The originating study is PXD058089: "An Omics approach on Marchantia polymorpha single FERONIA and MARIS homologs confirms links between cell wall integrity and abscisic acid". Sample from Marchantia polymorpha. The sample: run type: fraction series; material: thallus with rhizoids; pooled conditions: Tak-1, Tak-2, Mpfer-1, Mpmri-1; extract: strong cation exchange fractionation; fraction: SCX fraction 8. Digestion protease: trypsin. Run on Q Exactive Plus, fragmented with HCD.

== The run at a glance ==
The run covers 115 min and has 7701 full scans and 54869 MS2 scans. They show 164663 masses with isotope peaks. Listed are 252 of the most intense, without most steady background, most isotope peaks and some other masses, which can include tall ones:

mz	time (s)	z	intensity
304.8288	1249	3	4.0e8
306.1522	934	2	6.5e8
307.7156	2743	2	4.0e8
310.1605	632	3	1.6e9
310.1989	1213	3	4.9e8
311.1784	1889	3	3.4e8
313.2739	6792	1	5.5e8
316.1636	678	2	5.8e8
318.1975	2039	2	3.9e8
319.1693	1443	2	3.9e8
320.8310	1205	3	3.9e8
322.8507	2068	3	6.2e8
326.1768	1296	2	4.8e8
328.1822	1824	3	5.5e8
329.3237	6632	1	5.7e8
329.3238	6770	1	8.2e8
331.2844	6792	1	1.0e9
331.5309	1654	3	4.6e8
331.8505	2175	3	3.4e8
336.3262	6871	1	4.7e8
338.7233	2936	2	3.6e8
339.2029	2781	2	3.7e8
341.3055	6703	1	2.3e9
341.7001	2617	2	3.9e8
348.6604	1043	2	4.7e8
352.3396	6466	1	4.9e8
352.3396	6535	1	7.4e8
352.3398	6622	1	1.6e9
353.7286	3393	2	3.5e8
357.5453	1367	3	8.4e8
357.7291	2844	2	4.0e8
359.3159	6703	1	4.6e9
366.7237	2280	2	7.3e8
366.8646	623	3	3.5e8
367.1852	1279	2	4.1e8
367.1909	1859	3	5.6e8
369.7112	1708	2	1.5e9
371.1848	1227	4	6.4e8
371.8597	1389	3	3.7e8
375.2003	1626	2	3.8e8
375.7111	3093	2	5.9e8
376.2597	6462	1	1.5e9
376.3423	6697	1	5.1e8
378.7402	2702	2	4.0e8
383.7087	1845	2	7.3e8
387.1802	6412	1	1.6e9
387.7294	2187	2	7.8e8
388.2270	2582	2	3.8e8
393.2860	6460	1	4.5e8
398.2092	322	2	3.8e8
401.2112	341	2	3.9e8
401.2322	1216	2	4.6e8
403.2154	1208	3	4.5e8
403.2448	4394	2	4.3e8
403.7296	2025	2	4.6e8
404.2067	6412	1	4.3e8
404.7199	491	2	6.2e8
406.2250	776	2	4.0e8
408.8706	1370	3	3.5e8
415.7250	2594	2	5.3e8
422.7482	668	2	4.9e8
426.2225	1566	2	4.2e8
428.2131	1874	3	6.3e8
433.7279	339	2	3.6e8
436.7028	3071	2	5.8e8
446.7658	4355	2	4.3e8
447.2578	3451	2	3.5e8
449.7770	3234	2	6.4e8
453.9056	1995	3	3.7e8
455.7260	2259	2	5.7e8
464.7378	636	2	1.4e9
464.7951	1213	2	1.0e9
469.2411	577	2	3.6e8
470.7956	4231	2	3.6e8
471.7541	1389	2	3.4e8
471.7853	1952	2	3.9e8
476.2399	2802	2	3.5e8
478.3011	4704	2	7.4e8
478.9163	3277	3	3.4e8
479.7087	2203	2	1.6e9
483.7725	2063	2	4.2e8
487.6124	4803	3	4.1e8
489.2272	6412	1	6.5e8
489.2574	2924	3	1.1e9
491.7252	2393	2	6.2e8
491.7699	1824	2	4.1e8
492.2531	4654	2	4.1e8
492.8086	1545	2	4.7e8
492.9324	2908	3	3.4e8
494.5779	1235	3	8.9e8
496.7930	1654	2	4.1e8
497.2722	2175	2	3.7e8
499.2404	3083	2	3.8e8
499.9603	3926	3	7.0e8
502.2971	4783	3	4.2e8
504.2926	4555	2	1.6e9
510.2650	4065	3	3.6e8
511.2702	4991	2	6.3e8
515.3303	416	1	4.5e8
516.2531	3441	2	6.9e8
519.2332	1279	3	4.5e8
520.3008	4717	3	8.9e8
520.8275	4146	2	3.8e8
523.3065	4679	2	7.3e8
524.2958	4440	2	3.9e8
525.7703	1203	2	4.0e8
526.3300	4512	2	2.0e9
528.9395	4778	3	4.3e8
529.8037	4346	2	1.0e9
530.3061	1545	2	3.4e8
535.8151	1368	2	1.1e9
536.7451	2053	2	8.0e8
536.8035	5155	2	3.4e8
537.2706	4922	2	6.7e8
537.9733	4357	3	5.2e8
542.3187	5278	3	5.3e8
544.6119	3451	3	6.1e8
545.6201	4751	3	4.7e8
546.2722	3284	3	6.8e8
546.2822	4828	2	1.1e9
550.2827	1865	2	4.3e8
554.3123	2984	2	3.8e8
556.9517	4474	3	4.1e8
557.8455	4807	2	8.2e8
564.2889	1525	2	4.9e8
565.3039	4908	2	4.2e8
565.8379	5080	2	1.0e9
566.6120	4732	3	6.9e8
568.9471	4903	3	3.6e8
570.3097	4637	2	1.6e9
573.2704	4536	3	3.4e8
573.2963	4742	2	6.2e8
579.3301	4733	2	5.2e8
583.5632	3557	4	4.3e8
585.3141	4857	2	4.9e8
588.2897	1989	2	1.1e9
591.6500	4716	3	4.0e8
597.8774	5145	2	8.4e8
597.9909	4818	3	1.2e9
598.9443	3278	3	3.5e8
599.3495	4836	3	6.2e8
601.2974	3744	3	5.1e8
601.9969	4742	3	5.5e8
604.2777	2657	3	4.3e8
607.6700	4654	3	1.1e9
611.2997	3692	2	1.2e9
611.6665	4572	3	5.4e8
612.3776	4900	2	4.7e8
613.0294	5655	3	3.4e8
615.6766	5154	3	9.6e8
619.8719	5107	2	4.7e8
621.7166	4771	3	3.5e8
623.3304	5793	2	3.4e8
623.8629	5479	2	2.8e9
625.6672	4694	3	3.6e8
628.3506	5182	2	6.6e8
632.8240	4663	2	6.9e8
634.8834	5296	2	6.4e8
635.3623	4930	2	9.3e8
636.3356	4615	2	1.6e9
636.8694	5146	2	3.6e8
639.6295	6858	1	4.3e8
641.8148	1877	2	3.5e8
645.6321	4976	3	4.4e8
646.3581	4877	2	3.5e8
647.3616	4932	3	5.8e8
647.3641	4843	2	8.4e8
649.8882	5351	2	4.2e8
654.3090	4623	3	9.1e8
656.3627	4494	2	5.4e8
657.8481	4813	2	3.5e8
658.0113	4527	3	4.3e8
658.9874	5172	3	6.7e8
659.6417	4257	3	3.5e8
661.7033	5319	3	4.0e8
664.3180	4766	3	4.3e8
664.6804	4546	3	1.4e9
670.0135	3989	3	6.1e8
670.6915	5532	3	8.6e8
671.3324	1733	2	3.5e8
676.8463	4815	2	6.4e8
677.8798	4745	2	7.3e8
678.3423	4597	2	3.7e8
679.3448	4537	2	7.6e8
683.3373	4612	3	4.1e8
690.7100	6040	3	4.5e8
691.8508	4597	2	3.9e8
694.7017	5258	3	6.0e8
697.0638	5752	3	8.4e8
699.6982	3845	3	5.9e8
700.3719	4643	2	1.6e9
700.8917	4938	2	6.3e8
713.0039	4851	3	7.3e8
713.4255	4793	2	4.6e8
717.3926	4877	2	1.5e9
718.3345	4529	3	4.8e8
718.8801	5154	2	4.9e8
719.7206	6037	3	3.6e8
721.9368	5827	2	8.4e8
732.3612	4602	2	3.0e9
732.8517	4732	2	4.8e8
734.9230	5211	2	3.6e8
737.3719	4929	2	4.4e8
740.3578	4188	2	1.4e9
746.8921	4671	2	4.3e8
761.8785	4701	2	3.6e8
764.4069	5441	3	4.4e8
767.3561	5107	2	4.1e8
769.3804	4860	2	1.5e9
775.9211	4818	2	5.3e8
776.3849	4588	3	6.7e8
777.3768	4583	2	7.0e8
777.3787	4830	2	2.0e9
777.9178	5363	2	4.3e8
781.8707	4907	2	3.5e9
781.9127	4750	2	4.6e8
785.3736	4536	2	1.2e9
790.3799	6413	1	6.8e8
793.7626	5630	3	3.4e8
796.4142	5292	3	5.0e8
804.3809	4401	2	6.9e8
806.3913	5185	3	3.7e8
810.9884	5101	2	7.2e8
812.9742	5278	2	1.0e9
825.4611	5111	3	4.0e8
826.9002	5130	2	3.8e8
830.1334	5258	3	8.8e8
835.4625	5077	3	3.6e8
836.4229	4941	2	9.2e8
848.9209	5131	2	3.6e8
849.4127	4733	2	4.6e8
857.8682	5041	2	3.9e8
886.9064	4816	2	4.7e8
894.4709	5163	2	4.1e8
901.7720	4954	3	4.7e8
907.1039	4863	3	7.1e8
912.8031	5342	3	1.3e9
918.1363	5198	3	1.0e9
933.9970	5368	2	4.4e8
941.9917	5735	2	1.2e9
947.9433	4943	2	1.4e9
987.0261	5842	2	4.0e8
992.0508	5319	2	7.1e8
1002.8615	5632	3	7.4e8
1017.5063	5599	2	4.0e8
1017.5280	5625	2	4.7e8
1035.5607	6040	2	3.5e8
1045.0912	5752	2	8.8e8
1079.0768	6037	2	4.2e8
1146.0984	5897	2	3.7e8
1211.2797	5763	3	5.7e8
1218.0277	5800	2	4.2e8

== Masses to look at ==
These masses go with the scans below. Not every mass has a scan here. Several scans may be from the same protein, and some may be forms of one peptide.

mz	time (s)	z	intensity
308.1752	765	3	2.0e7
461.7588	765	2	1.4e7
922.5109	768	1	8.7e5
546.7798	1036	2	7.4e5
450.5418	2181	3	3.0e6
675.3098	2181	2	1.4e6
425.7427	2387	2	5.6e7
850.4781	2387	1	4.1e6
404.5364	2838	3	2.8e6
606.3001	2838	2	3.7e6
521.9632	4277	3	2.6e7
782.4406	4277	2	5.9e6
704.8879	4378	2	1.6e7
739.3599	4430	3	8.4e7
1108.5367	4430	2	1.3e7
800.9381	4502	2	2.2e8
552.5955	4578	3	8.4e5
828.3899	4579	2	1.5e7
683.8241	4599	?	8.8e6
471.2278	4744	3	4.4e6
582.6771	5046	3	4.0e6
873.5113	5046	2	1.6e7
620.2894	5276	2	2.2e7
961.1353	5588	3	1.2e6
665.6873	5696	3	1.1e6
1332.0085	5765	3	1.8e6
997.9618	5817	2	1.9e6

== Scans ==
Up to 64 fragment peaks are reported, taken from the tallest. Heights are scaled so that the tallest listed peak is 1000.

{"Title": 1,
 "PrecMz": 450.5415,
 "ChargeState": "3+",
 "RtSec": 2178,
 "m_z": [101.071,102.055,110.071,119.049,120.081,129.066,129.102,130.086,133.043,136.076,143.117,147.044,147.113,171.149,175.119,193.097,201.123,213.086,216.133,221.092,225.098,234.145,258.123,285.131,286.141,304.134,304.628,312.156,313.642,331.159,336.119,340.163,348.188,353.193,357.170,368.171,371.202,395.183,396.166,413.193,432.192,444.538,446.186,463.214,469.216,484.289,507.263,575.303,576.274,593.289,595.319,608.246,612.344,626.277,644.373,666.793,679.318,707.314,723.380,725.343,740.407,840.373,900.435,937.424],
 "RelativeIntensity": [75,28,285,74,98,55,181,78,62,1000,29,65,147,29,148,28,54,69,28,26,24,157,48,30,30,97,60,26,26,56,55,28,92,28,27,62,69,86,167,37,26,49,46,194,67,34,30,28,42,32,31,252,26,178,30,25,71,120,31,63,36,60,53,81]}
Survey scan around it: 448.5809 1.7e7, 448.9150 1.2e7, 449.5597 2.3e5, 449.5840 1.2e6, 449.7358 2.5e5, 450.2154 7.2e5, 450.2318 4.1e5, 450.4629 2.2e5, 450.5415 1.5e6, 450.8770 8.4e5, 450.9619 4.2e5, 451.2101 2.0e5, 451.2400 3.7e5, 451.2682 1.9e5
Annotated peaks: 147.113 is y1 +K; 234.145 is y2 +S; 348.188 is y3 +N; 463.214 is y4 +D; 626.277 is y5 +Y; 313.642 is y5^2; 725.343 is y6 +V; 840.373 is y7 +D; 937.424 is y8 +P; 469.216 is y8^2; 413.193 is b3 +QFH; 129.102 is y1-H2O; 130.086 is y1-NH3; 216.133 is y2-H2O; 331.159 is y3-NH3; 446.186 is y4-NH3; 258.123 is b2-H2O; 395.183 is b3-H2O; 396.166 is b3-NH3; 608.246 is b5-NH3; 304.134 is b5-H2O^2; 304.628 is b5-NH3^2; 707.314 is b6-NH3; 101.071 is a1; 444.538 is precursor-H2O^3; 213.086 is int PD; 312.156 is int PDV; 110.071 is imm H; 120.081 is imm F; 136.076 is imm Y
Likeliest peptide: QFHPDVYDNSK [almost certain]
From: J domain-containing protein (AXG93_1881s1130, A0A176W5M5)

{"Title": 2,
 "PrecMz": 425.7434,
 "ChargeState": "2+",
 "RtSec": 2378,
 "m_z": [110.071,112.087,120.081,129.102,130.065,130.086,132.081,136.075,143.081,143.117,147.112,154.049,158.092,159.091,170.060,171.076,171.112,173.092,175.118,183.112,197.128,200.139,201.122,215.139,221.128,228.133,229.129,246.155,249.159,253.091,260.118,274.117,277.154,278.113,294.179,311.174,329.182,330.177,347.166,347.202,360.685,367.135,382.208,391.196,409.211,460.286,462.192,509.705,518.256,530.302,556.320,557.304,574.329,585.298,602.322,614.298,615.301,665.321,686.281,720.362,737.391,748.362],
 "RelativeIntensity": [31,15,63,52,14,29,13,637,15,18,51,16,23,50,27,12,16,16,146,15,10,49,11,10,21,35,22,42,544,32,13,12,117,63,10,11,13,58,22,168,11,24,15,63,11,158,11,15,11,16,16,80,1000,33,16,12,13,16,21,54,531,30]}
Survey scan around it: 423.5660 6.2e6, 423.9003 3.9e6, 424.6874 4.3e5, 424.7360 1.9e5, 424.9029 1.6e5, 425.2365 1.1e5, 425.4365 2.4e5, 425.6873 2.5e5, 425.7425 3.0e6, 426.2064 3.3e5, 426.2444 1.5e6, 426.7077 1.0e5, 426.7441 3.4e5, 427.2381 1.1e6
Annotated peaks: 175.118 is y1 +R; 246.155 is y2 +A; 347.202 is y3 +T; 460.286 is y4 +I; 574.329 is y5 +N; 737.391 is y6 +Y; 277.154 is b2 +IY; 391.196 is b3 +N; 158.092 is y1-NH3; 229.129 is y2-NH3; 330.177 is y3-NH3; 556.320 is y5-H2O; 557.304 is y5-NH3; 720.362 is y6-NH3; 360.685 is y6-NH3^2; 249.159 is a2; 173.092 is int TA; 197.128 is int IT-H2O; 200.139 is int NI-CO; 215.139 is int IT; 228.133 is int NI; 278.113 is int YN; 329.182 is int NIT; 112.087 is imm R-NH3; 136.075 is imm Y
Likeliest peptide: IYNITAR [almost certain]
From: 3-dehydroquinate synthase (AXG93_4324s1570, A0A176W020)

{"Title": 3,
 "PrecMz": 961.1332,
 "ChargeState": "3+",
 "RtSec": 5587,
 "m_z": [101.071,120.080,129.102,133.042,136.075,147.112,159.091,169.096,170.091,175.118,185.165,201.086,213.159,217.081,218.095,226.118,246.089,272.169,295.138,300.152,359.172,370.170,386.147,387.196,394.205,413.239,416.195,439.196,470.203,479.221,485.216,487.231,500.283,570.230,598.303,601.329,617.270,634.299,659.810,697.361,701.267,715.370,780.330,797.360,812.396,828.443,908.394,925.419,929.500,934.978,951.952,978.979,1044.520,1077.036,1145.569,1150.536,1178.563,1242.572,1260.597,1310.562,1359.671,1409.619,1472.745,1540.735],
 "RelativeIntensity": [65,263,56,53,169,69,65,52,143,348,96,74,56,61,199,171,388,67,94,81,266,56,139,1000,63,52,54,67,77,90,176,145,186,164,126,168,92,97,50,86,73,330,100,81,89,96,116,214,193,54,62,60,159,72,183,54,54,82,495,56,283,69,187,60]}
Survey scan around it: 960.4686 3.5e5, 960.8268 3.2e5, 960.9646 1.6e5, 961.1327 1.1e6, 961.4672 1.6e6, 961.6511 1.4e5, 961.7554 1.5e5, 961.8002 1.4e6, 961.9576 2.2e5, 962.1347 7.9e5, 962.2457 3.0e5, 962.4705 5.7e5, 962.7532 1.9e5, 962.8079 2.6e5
Annotated peaks: 175.118 is y1 +R; 387.196 is y3 +PD; 500.283 is y4 +L; 601.329 is y5 +T; 715.370 is y6 +N; 828.443 is y7 +L; 929.500 is y8 +T; 1044.520 is y9 +D; 1145.569 is y10 +T; 1260.597 is y11 +D; 1359.671 is y12 +V; 1472.745 is y13 +L; 978.979 is y17^2; 246.089 is b2 +NM; 359.172 is b3 +I; 416.195 is b4 +G; 487.231 is b5 +A; 634.299 is b6 +F; 797.360 is b7 +Y; 925.419 is b8 +Q; 1150.536 is b10 +PQ; 1310.562 is b11 +C[+57.0215]; 1409.619 is b12 +V; 370.170 is y3-NH3; 697.361 is y6-H2O; 1242.572 is y11-H2O; 470.203 is b5-NH3; 617.270 is b6-NH3; 780.330 is b7-NH3; 908.394 is b8-NH3; 218.095 is a2; 185.165 is int VL-CO; 213.159 is int VL; 217.081 is int DT; 226.118 is int QP; 386.147 is int PQC[+57.0215]; 439.196 is int FYQ; 485.216 is int PQC[+57.0215]V; 101.071 is imm Q; 120.080 is imm F; 133.042 is imm C(cam); 136.075 is imm Y
Likeliest peptide: NMIGAFYQPQC[+57.0215]VLVDTDTLNTLPDR [almost certain]
From: 3-dehydroquinate synthase (AXG93_4324s1570, A0A176W020)

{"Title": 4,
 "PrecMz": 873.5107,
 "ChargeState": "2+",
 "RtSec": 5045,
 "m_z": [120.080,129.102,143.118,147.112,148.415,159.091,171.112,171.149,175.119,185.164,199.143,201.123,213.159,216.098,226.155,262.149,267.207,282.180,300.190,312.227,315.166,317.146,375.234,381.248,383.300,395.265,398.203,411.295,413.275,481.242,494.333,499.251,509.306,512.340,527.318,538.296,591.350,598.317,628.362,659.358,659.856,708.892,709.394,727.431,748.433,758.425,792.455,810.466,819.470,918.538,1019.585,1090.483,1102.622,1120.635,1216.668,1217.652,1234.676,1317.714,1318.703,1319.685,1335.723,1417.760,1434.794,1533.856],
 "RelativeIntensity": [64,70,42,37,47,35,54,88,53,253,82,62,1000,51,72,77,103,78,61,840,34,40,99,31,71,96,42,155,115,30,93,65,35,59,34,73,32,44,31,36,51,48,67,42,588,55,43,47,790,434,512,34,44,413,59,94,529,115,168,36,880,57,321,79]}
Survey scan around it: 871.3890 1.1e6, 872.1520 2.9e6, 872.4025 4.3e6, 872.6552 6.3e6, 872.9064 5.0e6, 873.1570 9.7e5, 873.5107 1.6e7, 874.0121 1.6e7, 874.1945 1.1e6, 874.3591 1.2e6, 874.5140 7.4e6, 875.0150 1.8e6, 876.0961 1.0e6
Annotated peaks: 175.119 is y1 +R; 262.149 is y2 +S; 375.234 is y3 +L; 538.296 is y4 +Y; 748.433 is y6 +PL; 819.470 is y7 +A; 918.538 is y8 +V; 1019.585 is y9 +T; 1120.635 is y10 +T; 1234.676 is y11 +N; 1335.723 is y12 +T; 1434.794 is y13 +V; 1533.856 is y14 +V; 213.159 is b2 +VL; 312.227 is b3 +V; 411.295 is b4 +V; 512.340 is b5 +T; 727.431 is b7 +NT; 1102.622 is y10-H2O; 1216.668 is y11-H2O; 1217.652 is y11-NH3; 1317.714 is y12-H2O; 1318.703 is y12-NH3; 659.358 is y12-H2O^2; 659.856 is y12-NH3^2; 1417.760 is y13-NH3; 708.892 is y13-H2O^2; 758.425 is y14-H2O^2; 494.333 is b5-H2O; 810.466 is b8-H2O; 185.164 is a2; 383.300 is a4; 143.118 is int VA-CO; 171.112 is int VA; 171.149 is int VV-CO; 199.143 is int VV; 201.123 is int VT; 216.098 is int TN; 282.180 is int APL; 300.190 is int VVT; 315.166 is int VTN; 317.146 is int TNT; 381.248 is int VAPL; 413.275 is int LVVT; 709.394 is y13-H2O^2 isotope
Likeliest peptide: VLVVTNTTVAPLYLSR [almost certain]
From: 3-dehydroquinate synthase (AXG93_4324s1570, A0A176W020)

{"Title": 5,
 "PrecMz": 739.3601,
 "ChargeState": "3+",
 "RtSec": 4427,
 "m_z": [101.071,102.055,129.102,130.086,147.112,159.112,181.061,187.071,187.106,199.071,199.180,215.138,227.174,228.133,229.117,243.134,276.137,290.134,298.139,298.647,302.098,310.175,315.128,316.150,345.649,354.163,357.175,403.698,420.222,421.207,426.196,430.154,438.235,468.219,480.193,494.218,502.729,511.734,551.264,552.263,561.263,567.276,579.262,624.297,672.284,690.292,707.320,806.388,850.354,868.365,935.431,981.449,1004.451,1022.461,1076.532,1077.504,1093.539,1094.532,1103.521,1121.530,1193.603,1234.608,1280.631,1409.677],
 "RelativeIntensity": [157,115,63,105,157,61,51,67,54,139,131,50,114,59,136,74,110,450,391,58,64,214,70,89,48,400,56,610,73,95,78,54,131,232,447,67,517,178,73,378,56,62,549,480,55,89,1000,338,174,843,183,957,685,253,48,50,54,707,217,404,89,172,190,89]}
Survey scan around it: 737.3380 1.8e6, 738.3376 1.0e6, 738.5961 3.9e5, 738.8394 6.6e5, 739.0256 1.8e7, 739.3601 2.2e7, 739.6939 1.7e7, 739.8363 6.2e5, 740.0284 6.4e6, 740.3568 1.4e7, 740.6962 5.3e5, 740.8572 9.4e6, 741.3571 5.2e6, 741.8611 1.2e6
Annotated peaks: 147.112 is y1 +K; 310.175 is y2 +Y; 438.235 is y3 +Q; 567.276 is y4 +E; 624.297 is y5 +G; 868.365 is y7 +ED; 981.449 is y8 +L; 1094.532 is y9 +I; 1193.603 is y10 +V; 1280.631 is y11 +S; 1409.677 is y12 +E; 480.193 is b5; 579.262 is b6 +V; 290.134 is b6^2; 707.320 is b7 +Q; 354.163 is b7^2; 806.388 is b8 +V; 403.698 is b8^2; 935.431 is b9 +E; 468.219 is b9^2; 1022.461 is b10 +S; 511.734 is b10^2; 1121.530 is b11 +V; 561.263 is b11^2; 1234.608 is b12 +I; 129.102 is y1-H2O; 130.086 is y1-NH3; 420.222 is y3-H2O; 421.207 is y3-NH3; 850.354 is y7-H2O; 1076.532 is y9-H2O; 1077.504 is y9-NH3; 690.292 is b7-NH3; 345.649 is b7-NH3^2; 1004.451 is b10-H2O; 502.729 is b10-H2O^2; 1103.521 is b11-H2O; 552.263 is b11-H2O^2; 551.264 is a6; 1093.539 is a11; 159.112 is int SV-CO; 187.071 is int GE; 187.106 is int SV; 199.180 is int IL-CO; 215.138 is int LE-CO; 227.174 is int IL; 228.133 is int VQ; 229.117 is int VE; 243.134 is int LE; 298.139 is int VES-H2O; 302.098 is int EDG; 315.128 is int GEQ; 316.150 is int VES; 357.175 is int QVE; 430.154 is int DGEQ; 101.071 is imm Q; 102.055 is imm E
Likeliest peptide: HGGNNVQVESVILEDGEQYK selected as M+1 [almost certain]
From: 3-dehydroquinate synthase (AXG93_4324s1570, A0A176W020)

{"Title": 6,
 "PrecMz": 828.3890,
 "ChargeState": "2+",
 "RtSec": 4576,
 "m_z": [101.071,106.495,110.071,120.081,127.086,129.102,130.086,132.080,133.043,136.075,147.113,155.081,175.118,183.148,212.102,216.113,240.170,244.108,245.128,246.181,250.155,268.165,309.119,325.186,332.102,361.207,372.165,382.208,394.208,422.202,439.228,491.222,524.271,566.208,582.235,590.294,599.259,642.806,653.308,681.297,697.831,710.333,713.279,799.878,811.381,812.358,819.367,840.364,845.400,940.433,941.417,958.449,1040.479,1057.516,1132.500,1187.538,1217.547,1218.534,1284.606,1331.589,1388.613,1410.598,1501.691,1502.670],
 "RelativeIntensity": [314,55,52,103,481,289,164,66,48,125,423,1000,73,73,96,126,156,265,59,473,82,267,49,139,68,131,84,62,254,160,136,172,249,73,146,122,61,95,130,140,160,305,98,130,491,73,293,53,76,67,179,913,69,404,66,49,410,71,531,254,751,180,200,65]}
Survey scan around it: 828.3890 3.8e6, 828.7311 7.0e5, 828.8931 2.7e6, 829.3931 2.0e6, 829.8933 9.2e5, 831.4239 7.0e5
Annotated peaks: 147.113 is y1 +K; 246.181 is y2 +V; 361.207 is y3 +D; 524.271 is y4 +Y; 653.308 is y5 +E; 710.333 is y6 +G; 811.381 is y7 +T; 958.449 is y8 +F; 1057.516 is y9 +V; 1217.547 is y10 +C[+57.0215]; 1331.589 is y11 +N; 1388.613 is y12 +G; 1501.691 is y13 +L; 799.878 is y14^2 +P; 155.081 is b2 +GP; 268.165 is b3 +L; 325.186 is b4 +G; 439.228 is b5 +N; 599.259 is b6 +C[+57.0215]; 845.400 is b8 +VF; 1132.500 is b11 +TGE; 1410.598 is b13 +YD; 129.102 is y1-H2O; 130.086 is y1-NH3; 940.433 is y8-H2O; 941.417 is y8-NH3; 250.155 is b3-H2O; 422.202 is b5-NH3; 582.235 is b6-NH3; 681.297 is b7-NH3; 127.086 is a2; 240.170 is a3; 332.102 is int GNC[+57.0215]; 382.208 is int PLGN; 120.081 is imm F; 133.043 is imm C(cam); 136.075 is imm Y
Likeliest peptide: GPLGNC[+57.0215]VFTGEYDVK [almost certain]
From: 3-dehydroquinate synthase (AXG93_4324s1570, A0A176W020)

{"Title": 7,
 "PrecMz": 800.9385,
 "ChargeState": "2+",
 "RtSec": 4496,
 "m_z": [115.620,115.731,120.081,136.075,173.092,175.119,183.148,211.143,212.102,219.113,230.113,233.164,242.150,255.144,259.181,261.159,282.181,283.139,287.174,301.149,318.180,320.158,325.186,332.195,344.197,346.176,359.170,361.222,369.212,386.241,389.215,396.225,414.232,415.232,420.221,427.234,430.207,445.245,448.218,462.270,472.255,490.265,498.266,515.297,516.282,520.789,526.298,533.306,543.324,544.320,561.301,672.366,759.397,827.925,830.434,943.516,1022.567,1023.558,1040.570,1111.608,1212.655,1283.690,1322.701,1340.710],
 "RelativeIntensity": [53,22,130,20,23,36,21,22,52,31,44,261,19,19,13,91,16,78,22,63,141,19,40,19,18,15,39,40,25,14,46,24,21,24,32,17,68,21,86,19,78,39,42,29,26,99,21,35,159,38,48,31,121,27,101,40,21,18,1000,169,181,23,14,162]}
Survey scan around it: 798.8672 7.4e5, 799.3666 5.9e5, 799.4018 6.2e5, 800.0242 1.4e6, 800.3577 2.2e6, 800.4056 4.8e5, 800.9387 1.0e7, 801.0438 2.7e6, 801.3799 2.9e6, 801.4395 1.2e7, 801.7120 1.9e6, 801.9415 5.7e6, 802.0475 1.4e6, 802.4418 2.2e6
Annotated peaks: 175.119 is y1 +R; 543.324 is y5; 672.366 is y6 +E; 759.397 is y7 +S; 830.434 is y8 +A; 943.516 is y9 +L; 1040.570 is y10 +P; 520.789 is y10^2; 1111.608 is y11 +A; 1212.655 is y12 +T; 1283.690 is y13 +A; 1340.710 is y14 +G; 261.159 is b2 +FI; 318.180 is b3 +G; 389.215 is b4 +A; 490.265 is b5 +T; 561.301 is b6 +A; 526.298 is y5-NH3; 1022.567 is y10-H2O; 1322.701 is y14-H2O; 233.164 is a2; 361.222 is a4; 462.270 is a5; 533.306 is a6; 173.092 is int AT; 183.148 is int PL-CO; 211.143 is int PL; 212.102 is int GAT-H2O; 230.113 is int GAT; 242.150 is int IGA; 282.181 is int APL; 301.149 is int GATA; 369.212 is int PLAS; 120.081 is imm F
Likeliest peptide: FIGATAPLASEPGTIR [almost certain]
From: Nucleoside diphosphate kinase (Mp_1g11230, A0AAF6ANY3)

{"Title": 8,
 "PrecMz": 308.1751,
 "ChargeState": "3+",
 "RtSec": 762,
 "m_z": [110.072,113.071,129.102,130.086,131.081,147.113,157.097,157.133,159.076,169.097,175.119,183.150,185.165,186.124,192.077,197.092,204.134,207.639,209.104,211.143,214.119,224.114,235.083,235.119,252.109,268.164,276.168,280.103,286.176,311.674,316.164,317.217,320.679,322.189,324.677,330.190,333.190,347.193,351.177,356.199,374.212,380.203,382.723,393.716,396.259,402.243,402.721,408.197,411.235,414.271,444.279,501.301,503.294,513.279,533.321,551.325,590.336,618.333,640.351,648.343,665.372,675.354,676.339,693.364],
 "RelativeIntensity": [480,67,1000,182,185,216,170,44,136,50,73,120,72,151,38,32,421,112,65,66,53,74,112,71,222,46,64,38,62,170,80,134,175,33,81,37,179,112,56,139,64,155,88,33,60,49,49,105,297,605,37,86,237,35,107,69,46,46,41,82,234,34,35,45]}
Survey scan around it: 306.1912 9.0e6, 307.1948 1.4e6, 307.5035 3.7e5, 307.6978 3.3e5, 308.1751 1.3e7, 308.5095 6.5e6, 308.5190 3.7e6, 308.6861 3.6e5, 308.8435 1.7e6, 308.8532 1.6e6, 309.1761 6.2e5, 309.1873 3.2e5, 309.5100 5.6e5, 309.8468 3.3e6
Annotated peaks: 147.113 is y1 +K; 204.134 is y2 +G; 317.217 is y3 +L; 414.271 is y4 +P; 207.639 is y4^2; 551.325 is y5 +H; 276.168 is y5^2; 665.372 is y6 +N; 333.190 is y6^2; 382.723 is y7^2 +V; 411.235 is y8^2 +G; 159.076 is b2 +TG; 129.102 is y1-H2O; 130.086 is y1-NH3; 186.124 is y2-H2O; 396.259 is y4-H2O; 648.343 is y6-NH3; 324.677 is y6-NH3^2; 374.212 is y7-NH3^2; 402.721 is y8-NH3^2; 131.081 is a2; 157.097 is int GV; 183.150 is int PL-CO; 211.143 is int PL; 214.119 is int VN; 224.114 is int NH-CO; 235.119 is int HP; 252.109 is int NH; 268.164 is int PLG; 351.177 is int VNH; 408.197 is int GVNH; 110.072 is imm H
Likeliest peptide: TGVNHPLGK [almost certain]
From: 3-dehydroquinate synthase (AXG93_4324s1570, A0A176W020)

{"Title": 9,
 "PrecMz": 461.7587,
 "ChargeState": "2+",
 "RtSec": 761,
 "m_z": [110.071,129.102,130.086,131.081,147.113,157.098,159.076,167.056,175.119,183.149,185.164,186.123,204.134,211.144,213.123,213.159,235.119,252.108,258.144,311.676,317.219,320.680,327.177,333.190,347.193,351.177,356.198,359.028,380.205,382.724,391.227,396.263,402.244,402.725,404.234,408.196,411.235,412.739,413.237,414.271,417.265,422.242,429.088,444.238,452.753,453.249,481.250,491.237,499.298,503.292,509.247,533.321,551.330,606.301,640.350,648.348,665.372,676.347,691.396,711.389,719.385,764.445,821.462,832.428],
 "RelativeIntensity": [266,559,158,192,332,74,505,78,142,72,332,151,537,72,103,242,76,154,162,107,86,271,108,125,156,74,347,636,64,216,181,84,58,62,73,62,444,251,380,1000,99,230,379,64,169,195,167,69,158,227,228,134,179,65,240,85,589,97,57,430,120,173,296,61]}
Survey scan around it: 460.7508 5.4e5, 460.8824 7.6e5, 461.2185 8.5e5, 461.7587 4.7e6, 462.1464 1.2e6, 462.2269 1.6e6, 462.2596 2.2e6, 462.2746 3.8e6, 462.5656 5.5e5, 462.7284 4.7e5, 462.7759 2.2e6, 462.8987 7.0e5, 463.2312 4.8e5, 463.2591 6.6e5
Same neutral mass as scan 8, in a different charge state and at about the same time. Shared peaks include scan 8's y2, y3, y4, y5, y6, y6^2, y7^2 and y8^2.
Annotated peaks: 147.113 is y1 +K; 204.134 is y2 +G; 317.219 is y3 +L; 414.271 is y4 +P; 551.330 is y5 +H; 665.372 is y6 +N; 333.190 is y6^2; 764.445 is y7 +V; 382.724 is y7^2; 821.462 is y8 +G; 411.235 is y8^2; 159.076 is b2 +TG; 258.144 is b3 +V; 509.247 is b5 +NH; 606.301 is b6 +P; 719.385 is b7 +L; 129.102 is y1-H2O; 130.086 is y1-NH3; 186.123 is y2-H2O; 396.263 is y4-H2O; 648.348 is y6-NH3; 402.725 is y8-NH3^2; 491.237 is b5-H2O; 131.081 is a2; 481.250 is a5; 452.753 is precursor-H2O^2; 453.249 is precursor-NH3^2; 157.098 is int GV; 183.149 is int PL-CO; 211.144 is int PL; 235.119 is int HP; 252.108 is int NH; 351.177 is int VNH; 408.196 is int GVNH; 110.071 is imm H
Likeliest peptide: TGVNHPLGK [almost certain]
From: 3-dehydroquinate synthase (AXG93_4324s1570, A0A176W020)

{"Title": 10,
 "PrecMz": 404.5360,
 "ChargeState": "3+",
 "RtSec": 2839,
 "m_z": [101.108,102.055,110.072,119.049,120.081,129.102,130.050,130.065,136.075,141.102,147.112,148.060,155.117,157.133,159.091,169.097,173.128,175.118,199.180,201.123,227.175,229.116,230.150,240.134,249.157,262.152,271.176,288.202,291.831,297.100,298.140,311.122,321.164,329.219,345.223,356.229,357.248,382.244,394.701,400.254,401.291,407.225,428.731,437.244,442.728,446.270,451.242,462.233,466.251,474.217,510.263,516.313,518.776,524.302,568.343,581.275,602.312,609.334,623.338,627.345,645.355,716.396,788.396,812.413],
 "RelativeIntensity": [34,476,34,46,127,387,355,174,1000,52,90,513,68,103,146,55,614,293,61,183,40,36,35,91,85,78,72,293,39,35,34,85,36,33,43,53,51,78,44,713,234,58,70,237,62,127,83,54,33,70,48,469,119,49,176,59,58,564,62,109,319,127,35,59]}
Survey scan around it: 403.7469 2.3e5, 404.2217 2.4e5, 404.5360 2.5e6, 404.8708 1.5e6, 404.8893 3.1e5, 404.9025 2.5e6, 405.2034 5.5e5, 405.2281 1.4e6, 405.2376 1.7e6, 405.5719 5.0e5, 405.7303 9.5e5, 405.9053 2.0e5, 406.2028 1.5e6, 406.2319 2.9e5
Annotated peaks: 148.060 is y1 +E; 311.122 is y2 +Y; 474.217 is b4; 602.312 is b5 +K; 788.396 is b6 +W; 394.701 is b6^2; 451.242 is b7^2 +L; 130.050 is y1-H2O; 240.134 is b2-H2O; 442.728 is b7-NH3^2; 101.108 is a1; 230.150 is a2; 102.055 is imm E; 136.075 is imm Y; 159.091 is imm W
Likeliest peptide: KETDKWLYE [almost certain]
From: Nucleoside diphosphate kinase (Mp_1g11230, A0AAF6ANY3)
Another precursor seems to contribute: KTVAPAEDILR (3+), giving 175.118 is y1; 288.202 is y2; 329.219 is b3; 400.254 is b4; 516.313 is y4; 568.343 is b6; 645.355 is y5; 716.396 is y6; 812.413 is b8

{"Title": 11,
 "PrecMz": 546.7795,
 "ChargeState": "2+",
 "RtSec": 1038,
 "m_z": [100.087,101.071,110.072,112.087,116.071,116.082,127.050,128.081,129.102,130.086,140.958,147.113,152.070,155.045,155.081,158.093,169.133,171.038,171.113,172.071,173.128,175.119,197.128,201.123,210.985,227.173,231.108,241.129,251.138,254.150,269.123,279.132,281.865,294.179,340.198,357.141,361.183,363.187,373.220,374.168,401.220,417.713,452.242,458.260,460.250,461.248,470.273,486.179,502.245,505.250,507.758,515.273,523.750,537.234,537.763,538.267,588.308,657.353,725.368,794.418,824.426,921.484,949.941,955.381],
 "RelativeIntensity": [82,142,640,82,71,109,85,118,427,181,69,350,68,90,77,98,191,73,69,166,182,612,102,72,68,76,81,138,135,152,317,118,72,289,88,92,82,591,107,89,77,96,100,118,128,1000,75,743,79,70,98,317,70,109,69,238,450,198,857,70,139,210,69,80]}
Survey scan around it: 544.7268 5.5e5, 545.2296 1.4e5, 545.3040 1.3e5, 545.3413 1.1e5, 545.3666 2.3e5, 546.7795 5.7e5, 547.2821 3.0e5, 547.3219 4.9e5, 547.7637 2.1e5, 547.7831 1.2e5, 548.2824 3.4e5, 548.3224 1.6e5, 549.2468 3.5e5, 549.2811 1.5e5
Annotated peaks: 175.119 is y1 +R; 361.183 is y3 +AD; 460.250 is y4 +V; 588.308 is y5 +Q; 725.368 is y6 +H; 363.187 is y6^2; 921.484 is y8 +PV; 461.248 is y8^2; 172.071 is b2 +GN; 269.123 is b3 +P; 505.250 is b5 +VH; 158.093 is y1-NH3; 452.242 is y8-H2O^2; 155.045 is b2-NH3; 241.129 is a3; 538.267 is precursor-NH3^2; 169.133 is int PV-CO; 171.113 is int VA; 197.128 is int PV; 101.071 is imm Q; 110.072 is imm H; 112.087 is imm R-NH3
Likeliest peptide: GNPVHQVADR [almost certain]
From: Mediator of RNA polymerase II transcription subunit 33A (Mp_1g09470, A0AAF6ANA1)

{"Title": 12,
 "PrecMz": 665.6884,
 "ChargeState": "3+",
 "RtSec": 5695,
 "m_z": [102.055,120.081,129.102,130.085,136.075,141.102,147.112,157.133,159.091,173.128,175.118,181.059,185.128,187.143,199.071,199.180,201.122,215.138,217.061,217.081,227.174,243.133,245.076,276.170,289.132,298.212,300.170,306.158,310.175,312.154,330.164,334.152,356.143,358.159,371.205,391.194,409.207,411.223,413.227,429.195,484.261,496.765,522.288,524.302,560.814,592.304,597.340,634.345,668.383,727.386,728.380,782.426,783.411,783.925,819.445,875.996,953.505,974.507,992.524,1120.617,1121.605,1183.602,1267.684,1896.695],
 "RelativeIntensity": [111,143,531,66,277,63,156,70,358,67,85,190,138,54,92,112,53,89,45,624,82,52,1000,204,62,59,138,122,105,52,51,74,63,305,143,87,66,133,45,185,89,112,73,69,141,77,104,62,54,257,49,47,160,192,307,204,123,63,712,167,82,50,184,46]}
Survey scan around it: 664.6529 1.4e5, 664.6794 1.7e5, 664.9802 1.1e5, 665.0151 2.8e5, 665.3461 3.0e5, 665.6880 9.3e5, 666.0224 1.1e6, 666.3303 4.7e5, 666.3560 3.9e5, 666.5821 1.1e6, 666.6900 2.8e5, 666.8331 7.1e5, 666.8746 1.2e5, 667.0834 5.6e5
Annotated peaks: 147.112 is y1 +K; 310.175 is y2 +Y; 411.223 is y3 +T; 524.302 is y4 +L; 992.524 is y8; 496.765 is y8^2; 1120.617 is y9 +K; 560.814 is y9^2; 1267.684 is y10 +F; 634.345 is y10^2; 727.386 is y11^2 +W; 783.925 is y12^2 +L; 819.445 is y13^2 +A; 875.996 is y14^2 +I; 245.076 is b2 +DE; 358.159 is b3 +I; 429.195 is b4 +A; 129.102 is y1-H2O; 130.085 is y1-NH3; 974.507 is y8-H2O; 217.081 is a2; 330.164 is a3; 157.133 is int IA-CO; 185.128 is int IA; 187.143 is int LT-CO; 199.180 is int IL-CO; 215.138 is int LT; 227.174 is int IL; 243.133 is int EI; 276.170 is int FK; 298.212 is int IAL; 300.170 is int LW; 306.158 is int WF-CO; 334.152 is int WF; 356.143 is int PEE; 371.205 is int ALW; 102.055 is imm E; 120.081 is imm F; 136.075 is imm Y; 159.091 is imm W
Likeliest peptide: DEIALWFKPEEILTYK [almost certain]
From: Nucleoside diphosphate kinase (Mp_1g11230, A0AAF6ANY3)

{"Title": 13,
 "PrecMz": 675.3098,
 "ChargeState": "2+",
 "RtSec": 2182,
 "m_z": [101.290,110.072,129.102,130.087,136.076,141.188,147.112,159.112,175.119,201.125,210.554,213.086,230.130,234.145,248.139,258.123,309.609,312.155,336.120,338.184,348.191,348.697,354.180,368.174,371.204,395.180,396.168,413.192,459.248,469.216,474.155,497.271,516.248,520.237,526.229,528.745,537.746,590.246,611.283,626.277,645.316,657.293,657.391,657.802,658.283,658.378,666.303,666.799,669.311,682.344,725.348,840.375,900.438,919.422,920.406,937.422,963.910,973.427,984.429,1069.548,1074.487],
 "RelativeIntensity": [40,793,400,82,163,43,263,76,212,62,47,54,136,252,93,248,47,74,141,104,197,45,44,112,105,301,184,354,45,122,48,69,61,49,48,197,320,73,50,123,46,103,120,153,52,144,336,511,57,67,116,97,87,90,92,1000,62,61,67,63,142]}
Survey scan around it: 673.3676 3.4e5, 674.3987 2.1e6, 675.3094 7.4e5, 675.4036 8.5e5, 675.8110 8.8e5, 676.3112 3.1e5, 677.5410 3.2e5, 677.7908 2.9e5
The same neutral mass as scan 1, in a different charge state and at about the same time. The peaks in common include that scan's y1, y2, y3, y5, y6, y7, y8 and y8^2.
Annotated peaks: 147.112 is y1 +K; 234.145 is y2 +S; 348.191 is y3 +N; 626.277 is y5 +YD; 725.348 is y6 +V; 840.375 is y7 +D; 937.422 is y8 +P; 469.216 is y8^2; 1074.487 is y9 +H; 537.746 is y9^2; 611.283 is y10^2 +F; 413.192 is b3 +QFH; 129.102 is y1-H2O; 130.087 is y1-NH3; 919.422 is y8-H2O; 920.406 is y8-NH3; 528.745 is y9-H2O^2; 258.123 is b2-H2O; 395.180 is b3-H2O; 396.168 is b3-NH3; 984.429 is b8-H2O; 248.139 is a2; 666.303 is precursor-H2O^2; 666.799 is precursor-NH3^2; 213.086 is int PD; 312.155 is int PDV; 590.246 is int PDVYD; 110.072 is imm H; 136.076 is imm Y
Likeliest peptide: QFHPDVYDNSK [almost certain]
From: J domain-containing protein (AXG93_1881s1130, A0A176W5M5)

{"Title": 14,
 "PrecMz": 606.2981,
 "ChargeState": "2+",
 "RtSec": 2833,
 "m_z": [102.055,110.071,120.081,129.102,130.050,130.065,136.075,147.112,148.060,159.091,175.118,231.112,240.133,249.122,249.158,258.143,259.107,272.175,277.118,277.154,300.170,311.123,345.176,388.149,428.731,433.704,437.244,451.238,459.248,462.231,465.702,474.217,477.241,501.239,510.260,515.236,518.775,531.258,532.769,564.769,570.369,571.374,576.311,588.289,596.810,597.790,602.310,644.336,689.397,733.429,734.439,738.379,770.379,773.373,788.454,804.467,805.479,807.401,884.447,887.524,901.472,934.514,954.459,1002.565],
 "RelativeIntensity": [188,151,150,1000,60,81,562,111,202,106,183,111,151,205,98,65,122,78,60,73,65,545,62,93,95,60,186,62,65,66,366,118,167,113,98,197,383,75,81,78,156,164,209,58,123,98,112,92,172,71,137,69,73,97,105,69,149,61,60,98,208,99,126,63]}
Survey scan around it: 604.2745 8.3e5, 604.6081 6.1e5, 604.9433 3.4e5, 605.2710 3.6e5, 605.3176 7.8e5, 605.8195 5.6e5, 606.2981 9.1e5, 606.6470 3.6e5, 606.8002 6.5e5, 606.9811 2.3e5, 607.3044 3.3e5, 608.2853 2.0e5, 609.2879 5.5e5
The same neutral mass as scan 10, in a different charge state and at about the same time. Recurring here: scan 10's b4, b5, b7^2, y1 and y2.
Annotated peaks: 148.060 is y1 +E; 311.123 is y2 +Y; 738.379 is y5 +KWL; 954.459 is y7 +TD; 258.143 is b2 +KE; 474.217 is b4 +TD; 602.310 is b5 +K; 901.472 is b7 +WL; 451.238 is b7^2; 532.769 is b8^2 +Y; 130.050 is y1-H2O; 240.133 is b2-H2O; 770.379 is b6-H2O; 884.447 is b7-NH3; 597.790 is precursor-NH3^2; 345.176 is int TDK; 102.055 is imm E; 136.075 is imm Y; 159.091 is imm W
Likeliest peptide: KETDKWLYE [almost certain]
From: Nucleoside diphosphate kinase (Mp_1g11230, A0AAF6ANY3)

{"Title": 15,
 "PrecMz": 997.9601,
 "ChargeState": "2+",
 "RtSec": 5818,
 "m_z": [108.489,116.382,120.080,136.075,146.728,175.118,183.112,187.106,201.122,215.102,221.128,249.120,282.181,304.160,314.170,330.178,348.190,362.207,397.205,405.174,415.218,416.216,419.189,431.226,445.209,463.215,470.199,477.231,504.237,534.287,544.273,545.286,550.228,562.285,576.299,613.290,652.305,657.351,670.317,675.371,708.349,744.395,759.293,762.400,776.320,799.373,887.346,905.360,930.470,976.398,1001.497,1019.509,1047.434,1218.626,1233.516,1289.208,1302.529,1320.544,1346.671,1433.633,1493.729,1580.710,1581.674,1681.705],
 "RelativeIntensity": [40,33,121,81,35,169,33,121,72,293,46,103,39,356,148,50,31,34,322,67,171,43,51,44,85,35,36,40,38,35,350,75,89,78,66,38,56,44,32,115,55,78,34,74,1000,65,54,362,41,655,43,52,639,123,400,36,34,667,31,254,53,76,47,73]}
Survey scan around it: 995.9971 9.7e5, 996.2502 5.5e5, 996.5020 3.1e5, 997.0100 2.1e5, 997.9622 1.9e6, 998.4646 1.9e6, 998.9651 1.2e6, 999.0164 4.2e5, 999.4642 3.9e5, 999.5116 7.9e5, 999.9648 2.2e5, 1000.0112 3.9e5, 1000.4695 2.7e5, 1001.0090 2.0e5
Annotated peaks: 175.118 is y1 +R; 304.160 is y2 +E; 419.189 is y3 +D; 550.228 is y4 +M; 776.320 is y6 +PE; 905.360 is y7 +E; 976.398 is y8 +A; 1047.434 is y9 +A; 1233.516 is y10 +W; 1320.544 is y11 +S; 1433.633 is y12 +L; 1580.710 is y13 +F; 215.102 is b2 +DV; 314.170 is b3 +V; 415.218 is b4 +T; 562.285 is b5 +F; 675.371 is b6 +L; 762.400 is b7 +S; 1019.509 is b9 +WA; 759.293 is y6-NH3; 887.346 is y7-H2O; 1302.529 is y11-H2O; 397.205 is b4-H2O; 544.273 is b5-H2O; 657.351 is b6-H2O; 744.395 is b7-H2O; 930.470 is b8-H2O; 1001.497 is b9-H2O; 187.106 is a2; 534.287 is a5; 183.112 is int VT-H2O; 201.122 is int VT; 221.128 is int TF-CO; 249.120 is int TF; 330.178 is int VTF-H2O; 348.190 is int VTF; 362.207 is int TFL; 120.080 is imm F
Likeliest peptide: DVVTFLSWAAEPEMDER [almost certain]
From: Cytochrome c domain-containing protein (AXG93_4859s1000, A0A176WEB2)

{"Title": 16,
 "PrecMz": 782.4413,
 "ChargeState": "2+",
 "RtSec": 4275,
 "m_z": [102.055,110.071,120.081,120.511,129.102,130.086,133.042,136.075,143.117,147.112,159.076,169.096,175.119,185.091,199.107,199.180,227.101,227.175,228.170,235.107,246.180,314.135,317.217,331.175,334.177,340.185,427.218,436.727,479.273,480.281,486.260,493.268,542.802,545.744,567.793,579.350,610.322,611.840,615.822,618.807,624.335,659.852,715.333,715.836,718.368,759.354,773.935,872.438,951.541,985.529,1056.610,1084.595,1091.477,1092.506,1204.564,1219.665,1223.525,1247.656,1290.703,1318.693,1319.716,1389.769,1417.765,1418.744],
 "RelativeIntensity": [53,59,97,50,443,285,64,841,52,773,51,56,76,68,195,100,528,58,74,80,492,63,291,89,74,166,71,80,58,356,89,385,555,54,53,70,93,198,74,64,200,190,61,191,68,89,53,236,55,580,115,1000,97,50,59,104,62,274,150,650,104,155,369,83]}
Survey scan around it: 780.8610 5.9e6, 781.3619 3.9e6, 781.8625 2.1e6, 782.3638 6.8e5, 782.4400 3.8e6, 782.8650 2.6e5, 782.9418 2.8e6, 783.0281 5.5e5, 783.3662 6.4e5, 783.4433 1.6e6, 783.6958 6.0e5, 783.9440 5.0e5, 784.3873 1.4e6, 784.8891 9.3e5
Annotated peaks: 147.112 is y1 +K; 246.180 is y2 +V; 317.217 is y3 +A; 480.281 is y4 +Y; 579.350 is y5 +V; 951.541 is y9; 611.840 is y11^2 +RD; 227.175 is b2 +IL; 872.438 is b8; 436.727 is b8^2; 985.529 is b9 +L; 493.268 is b9^2; 1084.595 is b10 +V; 542.802 is b10^2; 1247.656 is b11 +Y; 624.335 is b11^2; 1318.693 is b12 +A; 659.852 is b12^2; 1417.765 is b13 +V; 129.102 is y1-H2O; 130.086 is y1-NH3; 228.170 is y2-H2O; 615.822 is b11-NH3^2; 199.180 is a2; 1219.665 is a11; 1290.703 is a12; 1389.769 is a13; 159.076 is int SA; 235.107 is int YA; 334.177 is int VYA; 136.075 is imm Y
Likeliest peptide: ILDRDTSALVYAVK [almost certain]
From: 3-dehydroquinate synthase (AXG93_4324s1570, A0A176W020)

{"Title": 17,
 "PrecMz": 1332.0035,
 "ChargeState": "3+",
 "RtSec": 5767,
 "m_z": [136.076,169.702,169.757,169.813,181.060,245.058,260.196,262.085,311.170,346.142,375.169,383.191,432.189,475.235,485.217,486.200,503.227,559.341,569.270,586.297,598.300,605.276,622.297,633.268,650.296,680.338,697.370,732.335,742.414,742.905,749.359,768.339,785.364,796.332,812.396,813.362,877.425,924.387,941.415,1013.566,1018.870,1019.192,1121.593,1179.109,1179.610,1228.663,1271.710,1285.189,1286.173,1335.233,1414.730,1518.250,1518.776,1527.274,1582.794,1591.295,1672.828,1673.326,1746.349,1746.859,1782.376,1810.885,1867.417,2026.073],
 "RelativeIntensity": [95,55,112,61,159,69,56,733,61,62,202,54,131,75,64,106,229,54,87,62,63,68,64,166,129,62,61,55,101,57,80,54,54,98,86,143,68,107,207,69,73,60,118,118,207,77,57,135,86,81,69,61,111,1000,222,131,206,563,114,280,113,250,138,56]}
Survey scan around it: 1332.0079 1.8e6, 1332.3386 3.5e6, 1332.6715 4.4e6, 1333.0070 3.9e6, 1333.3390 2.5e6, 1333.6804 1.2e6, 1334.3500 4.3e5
Annotated peaks: 260.196 is y2 +IK; 559.341 is y5 +AEV; 1271.710 is y12; 742.414 is y14^2 +PD; 1013.566 is y19^2; 1121.593 is y21^2 +TD; 1179.109 is y22^2 +D; 1228.663 is y23^2 +V; 1285.189 is y24^2 +L; 1414.730 is y26^2 +C[+57.0215]V; 1527.274 is y28^2 +PQ; 1591.295 is y29^2 +Q; 1672.828 is y30^2 +Y; 262.085 is b2 +NM[+15.9949]; 375.169 is b3 +I; 432.189 is b4 +G; 503.227 is b5 +A; 650.296 is b6 +F; 813.362 is b7 +Y; 941.415 is b8 +Q; 1518.776 is y28-NH3^2; 1582.794 is y29-NH3^2; 245.058 is b2-NH3; 311.170 is b3-CH4SO; 485.217 is b5-H2O; 486.200 is b5-NH3; 586.297 is b6-CH4SO; 633.268 is b6-NH3; 749.359 is b7-CH4SO; 796.332 is b7-NH3; 924.387 is b8-NH3; 475.235 is a5; 622.297 is a6; 785.364 is a7; 598.300 is int PQC[+57.0215]VL; 697.370 is int PQC[+57.0215]VLV; 136.076 is imm Y; 1179.610 is y22^2 isotope; 1673.326 is y30^2 isotope
Likeliest peptide: NM[+15.9949]IGAFYQPQC[+57.0215]VLVDTDTLNTLPDRELASGVAEVIK [highly likely]
From: 3-dehydroquinate synthase (AXG93_4324s1570, A0A176W020)

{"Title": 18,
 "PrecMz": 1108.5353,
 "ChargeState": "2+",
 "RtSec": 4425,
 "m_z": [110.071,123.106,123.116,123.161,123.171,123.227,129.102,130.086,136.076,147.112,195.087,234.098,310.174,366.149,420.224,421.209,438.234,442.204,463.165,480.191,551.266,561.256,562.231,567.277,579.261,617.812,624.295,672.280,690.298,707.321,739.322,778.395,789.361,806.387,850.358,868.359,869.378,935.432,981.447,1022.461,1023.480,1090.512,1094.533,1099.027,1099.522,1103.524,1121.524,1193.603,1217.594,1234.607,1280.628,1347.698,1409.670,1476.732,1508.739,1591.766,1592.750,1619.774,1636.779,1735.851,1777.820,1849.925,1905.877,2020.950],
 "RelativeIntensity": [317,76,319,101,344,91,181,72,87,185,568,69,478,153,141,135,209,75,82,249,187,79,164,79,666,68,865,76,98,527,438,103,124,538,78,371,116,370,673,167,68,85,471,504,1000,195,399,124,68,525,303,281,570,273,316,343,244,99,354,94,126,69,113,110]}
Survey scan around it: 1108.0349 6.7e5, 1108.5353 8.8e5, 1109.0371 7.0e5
Annotated peaks: 147.112 is y1 +K; 310.174 is y2 +Y; 438.234 is y3 +Q; 567.277 is y4 +E; 624.295 is y5 +G; 739.322 is y6 +D; 868.359 is y7 +E; 981.447 is y8 +L; 1094.533 is y9 +I; 1193.603 is y10 +V; 1280.628 is y11 +S; 1409.670 is y12 +E; 1508.739 is y13 +V; 1636.779 is y14 +Q; 1735.851 is y15 +V; 1849.925 is y16 +N; 2020.950 is y18 +GN; 195.087 is b2 +HG; 366.149 is b4 +GN; 480.191 is b5 +N; 579.261 is b6 +V; 707.321 is b7 +Q; 806.387 is b8 +V; 935.432 is b9 +E; 1022.461 is b10 +S; 1121.524 is b11 +V; 1234.607 is b12 +I; 617.812 is b12^2; 1347.698 is b13 +L; 1476.732 is b14 +E; 1591.766 is b15 +D; 1777.820 is b17 +GE; 1905.877 is b18 +Q; 129.102 is y1-H2O; 130.086 is y1-NH3; 420.224 is y3-H2O; 421.209 is y3-NH3; 850.358 is y7-H2O; 1619.774 is y14-NH3; 234.098 is b3-H2O; 463.165 is b5-NH3; 561.256 is b6-H2O; 562.231 is b6-NH3; 690.298 is b7-NH3; 789.361 is b8-NH3; 1103.524 is b11-H2O; 1217.594 is b12-NH3; 551.266 is a6; 778.395 is a8; 1099.027 is precursor-H2O^2; 1099.522 is precursor-NH3^2; 110.071 is imm H; 136.076 is imm Y
Likeliest peptide: HGGNNVQVESVILEDGEQYK selected as M+1 [almost certain]
From: 3-dehydroquinate synthase (AXG93_4324s1570, A0A176W020)

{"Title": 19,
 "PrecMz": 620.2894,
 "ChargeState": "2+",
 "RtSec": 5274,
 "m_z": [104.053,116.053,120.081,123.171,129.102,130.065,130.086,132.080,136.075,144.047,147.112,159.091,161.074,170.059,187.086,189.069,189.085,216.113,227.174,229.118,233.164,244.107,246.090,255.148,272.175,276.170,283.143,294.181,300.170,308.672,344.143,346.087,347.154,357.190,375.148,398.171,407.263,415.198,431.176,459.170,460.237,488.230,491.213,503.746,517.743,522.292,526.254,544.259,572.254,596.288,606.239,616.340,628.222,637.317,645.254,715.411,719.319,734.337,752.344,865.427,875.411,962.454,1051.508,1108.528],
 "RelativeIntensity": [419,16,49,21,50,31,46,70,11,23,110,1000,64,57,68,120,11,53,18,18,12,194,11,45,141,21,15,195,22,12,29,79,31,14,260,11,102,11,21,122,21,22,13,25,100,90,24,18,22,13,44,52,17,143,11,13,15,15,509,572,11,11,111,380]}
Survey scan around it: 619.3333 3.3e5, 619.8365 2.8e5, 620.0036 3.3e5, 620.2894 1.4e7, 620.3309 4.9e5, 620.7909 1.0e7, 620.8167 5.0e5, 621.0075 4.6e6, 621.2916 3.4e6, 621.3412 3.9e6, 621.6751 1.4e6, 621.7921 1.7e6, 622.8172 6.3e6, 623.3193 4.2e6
Annotated peaks: 147.112 is y1 +K; 294.181 is y2 +F; 407.263 is y3 +L; 522.292 is y4 +D; 637.317 is y5 +D; 752.344 is y6 +D; 865.427 is y7 +I; 1051.508 is y8 +W; 526.254 is y8^2; 1108.528 is y9 +G; 189.069 is b2 +MG; 375.148 is b3 +W; 488.230 is b4 +I; 129.102 is y1-H2O; 130.086 is y1-NH3; 276.170 is y2-H2O; 734.337 is y6-H2O; 517.743 is y8-NH3^2; 161.074 is a2; 347.154 is a3; 460.237 is a4; 216.113 is int GW-CO; 229.118 is int ID; 244.107 is int GW; 272.175 is int WI-CO; 300.170 is int WI; 344.143 is int IDD; 346.087 is int DDD; 357.190 is int GWI; 415.198 is int WID; 459.170 is int IDDD; 491.213 is int DDLF; 104.053 is imm M; 120.081 is imm F; 159.091 is imm W
Likeliest peptide: MGWIDDDLFK [almost certain]
From: 3-dehydroquinate synthase (AXG93_4324s1570, A0A176W020)

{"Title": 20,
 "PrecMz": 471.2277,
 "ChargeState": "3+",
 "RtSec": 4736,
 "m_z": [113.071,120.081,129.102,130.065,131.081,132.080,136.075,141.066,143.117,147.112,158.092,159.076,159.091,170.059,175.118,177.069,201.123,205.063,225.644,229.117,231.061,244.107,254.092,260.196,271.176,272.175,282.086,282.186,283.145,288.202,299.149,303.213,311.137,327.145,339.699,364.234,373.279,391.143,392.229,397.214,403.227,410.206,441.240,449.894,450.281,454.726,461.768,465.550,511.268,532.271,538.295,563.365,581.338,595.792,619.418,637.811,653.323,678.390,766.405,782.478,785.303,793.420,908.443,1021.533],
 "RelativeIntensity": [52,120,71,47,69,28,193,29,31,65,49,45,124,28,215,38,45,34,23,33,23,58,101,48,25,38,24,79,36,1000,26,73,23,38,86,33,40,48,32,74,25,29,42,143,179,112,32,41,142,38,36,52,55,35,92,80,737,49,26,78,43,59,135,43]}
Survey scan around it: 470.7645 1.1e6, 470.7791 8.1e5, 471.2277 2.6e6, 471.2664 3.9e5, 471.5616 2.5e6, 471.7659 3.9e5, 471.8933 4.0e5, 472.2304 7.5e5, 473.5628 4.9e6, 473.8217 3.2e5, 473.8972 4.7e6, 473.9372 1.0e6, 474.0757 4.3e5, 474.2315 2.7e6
Annotated peaks: 175.118 is y1 +R; 303.213 is y2 +K; 450.281 is y3 +F; 225.644 is y3^2; 563.365 is y4 +L; 282.186 is y4^2; 678.390 is y5 +D; 339.699 is y5^2; 793.420 is y6 +D; 397.214 is y6^2; 908.443 is y7 +D; 454.726 is y7^2; 1021.533 is y8 +I; 511.268 is y8^2; 205.063 is b2 +M[+15.9949]G; 391.143 is b3 +W; 158.092 is y1-NH3; 595.792 is y9-NH3^2; 141.066 is b2-CH4SO; 327.145 is b3-CH4SO; 785.303 is b7-CH4SO; 177.069 is a2; 449.894 is precursor-CH4SO^3; 465.550 is precursor-NH3^3; 120.081 is imm F; 159.091 is imm W
Likeliest peptide: M[+15.9949]GWIDDDLFKR [almost certain]
From: 3-dehydroquinate synthase (AXG93_4324s1570, A0A176W020)

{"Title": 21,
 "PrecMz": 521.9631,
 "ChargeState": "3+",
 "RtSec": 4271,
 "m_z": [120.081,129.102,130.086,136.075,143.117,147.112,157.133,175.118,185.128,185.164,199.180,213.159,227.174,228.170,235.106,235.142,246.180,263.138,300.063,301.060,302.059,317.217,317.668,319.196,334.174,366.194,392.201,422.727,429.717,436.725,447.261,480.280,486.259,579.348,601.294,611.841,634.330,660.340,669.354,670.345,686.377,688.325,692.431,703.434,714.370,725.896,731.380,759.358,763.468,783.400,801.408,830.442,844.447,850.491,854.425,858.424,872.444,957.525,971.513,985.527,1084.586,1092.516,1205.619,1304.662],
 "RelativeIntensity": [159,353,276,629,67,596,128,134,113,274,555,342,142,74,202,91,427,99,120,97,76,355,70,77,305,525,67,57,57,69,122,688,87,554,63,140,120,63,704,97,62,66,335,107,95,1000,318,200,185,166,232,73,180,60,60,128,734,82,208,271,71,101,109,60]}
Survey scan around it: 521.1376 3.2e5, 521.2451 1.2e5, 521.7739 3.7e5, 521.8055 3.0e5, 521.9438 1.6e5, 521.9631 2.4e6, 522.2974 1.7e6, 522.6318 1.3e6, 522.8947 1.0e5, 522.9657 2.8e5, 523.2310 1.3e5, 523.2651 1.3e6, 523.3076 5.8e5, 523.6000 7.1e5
The same neutral mass as scan 16, in a different charge state and at about the same time. Recurring here: scan 16's b9, b10, y1, y2, y3, y4, y5 and y11^2.
Annotated peaks: 147.112 is y1 +K; 246.180 is y2 +V; 317.217 is y3 +A; 480.280 is y4 +Y; 579.348 is y5 +V; 692.431 is y6 +L; 763.468 is y7 +A; 611.841 is y11^2; 669.354 is y12^2 +D; 725.896 is y13^2 +L; 227.174 is b2 +IL; 714.370 is b6; 801.408 is b7 +S; 872.444 is b8 +A; 436.725 is b8^2; 985.527 is b9 +L; 1084.586 is b10 +V; 129.102 is y1-H2O; 130.086 is y1-NH3; 228.170 is y2-H2O; 783.400 is b7-H2O; 392.201 is b7-H2O^2; 854.425 is b8-H2O; 199.180 is a2; 686.377 is a6; 844.447 is a8; 157.133 is int AL-CO; 185.128 is int AL; 185.164 is int LV-CO; 213.159 is int LV; 235.106 is int YA; 235.142 is int VY-CO; 263.138 is int VY; 334.174 is int VYA; 447.261 is int ALVY; 136.075 is imm Y
Likeliest peptide: ILDRDTSALVYAVK [almost certain]
From: 3-dehydroquinate synthase (AXG93_4324s1570, A0A176W020)

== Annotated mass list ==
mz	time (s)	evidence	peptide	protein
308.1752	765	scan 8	TGVNHPLGK	3-dehydroquinate synthase (A0A176W020)
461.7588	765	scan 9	TGVNHPLGK	3-dehydroquinate synthase (A0A176W020)
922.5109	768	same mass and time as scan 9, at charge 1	TGVNHPLGK	3-dehydroquinate synthase (A0A176W020)
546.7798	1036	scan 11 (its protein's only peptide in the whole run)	GNPVHQVADR	Mediator of RNA polymerase II transcription subunit 33A (A0AAF6ANA1) (rests on one peptide)
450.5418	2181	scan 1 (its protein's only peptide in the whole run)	QFHPDVYDNSK	J domain-containing protein (A0A176W5M5) (rests on one peptide)
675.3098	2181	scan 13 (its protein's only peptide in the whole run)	QFHPDVYDNSK	J domain-containing protein (A0A176W5M5) (rests on one peptide)
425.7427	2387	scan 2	IYNITAR	3-dehydroquinate synthase (A0A176W020)
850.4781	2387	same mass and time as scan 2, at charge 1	IYNITAR	3-dehydroquinate synthase (A0A176W020)
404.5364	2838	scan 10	KETDKWLYE	Nucleoside diphosphate kinase (A0AAF6ANY3)
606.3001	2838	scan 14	KETDKWLYE	Nucleoside diphosphate kinase (A0AAF6ANY3)
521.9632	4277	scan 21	ILDRDTSALVYAVK	3-dehydroquinate synthase (A0A176W020)
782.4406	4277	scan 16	ILDRDTSALVYAVK	3-dehydroquinate synthase (A0A176W020)
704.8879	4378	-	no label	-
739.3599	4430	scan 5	HGGNNVQVESVILEDGEQYK selected as M+1	3-dehydroquinate synthase (A0A176W020)
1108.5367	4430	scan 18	HGGNNVQVESVILEDGEQYK selected as M+1	3-dehydroquinate synthase (A0A176W020)
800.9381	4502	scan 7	FIGATAPLASEPGTIR	Nucleoside diphosphate kinase (A0AAF6ANY3)
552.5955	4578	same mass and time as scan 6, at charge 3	GPLGNC[+57.0215]VFTGEYDVK	3-dehydroquinate synthase (A0A176W020)
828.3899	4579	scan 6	GPLGNC[+57.0215]VFTGEYDVK	3-dehydroquinate synthase (A0A176W020)
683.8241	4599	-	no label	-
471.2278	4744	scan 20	M[+15.9949]GWIDDDLFKR	3-dehydroquinate synthase (A0A176W020)
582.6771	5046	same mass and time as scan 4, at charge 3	VLVVTNTTVAPLYLSR	3-dehydroquinate synthase (A0A176W020)
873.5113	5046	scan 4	VLVVTNTTVAPLYLSR	3-dehydroquinate synthase (A0A176W020)
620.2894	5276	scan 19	MGWIDDDLFK	3-dehydroquinate synthase (A0A176W020)
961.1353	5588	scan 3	NMIGAFYQPQC[+57.0215]VLVDTDTLNTLPDR	3-dehydroquinate synthase (A0A176W020)
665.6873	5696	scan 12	DEIALWFKPEEILTYK	Nucleoside diphosphate kinase (A0AAF6ANY3)
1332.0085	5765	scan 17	NM[+15.9949]IGAFYQPQC[+57.0215]VLVDTDTLNTLPDRELASGVAEVIK	3-dehydroquinate synthase (A0A176W020)
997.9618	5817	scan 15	DVVTFLSWAAEPEMDER	Cytochrome c domain-containing protein (A0A176WEB2)

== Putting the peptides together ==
- Scans 2, 3, 4, 5, 6, 8, 9, 16, 17, 18, 19, 20 and 21: 10 peptides of 3-dehydroquinate synthase (AXG93_4324s1570, A0A176W020). These scans cover residues 140-155, 162-181, 248-292, 312-325, 387-404 and 465-479 of its 491 residues.
- Scans 7, 10, 12 and 14: 3 peptides of Nucleoside diphosphate kinase (Mp_1g11230, A0AAF6ANY3). These scans cover residues 170-185 and 208-232 of its 232 residues.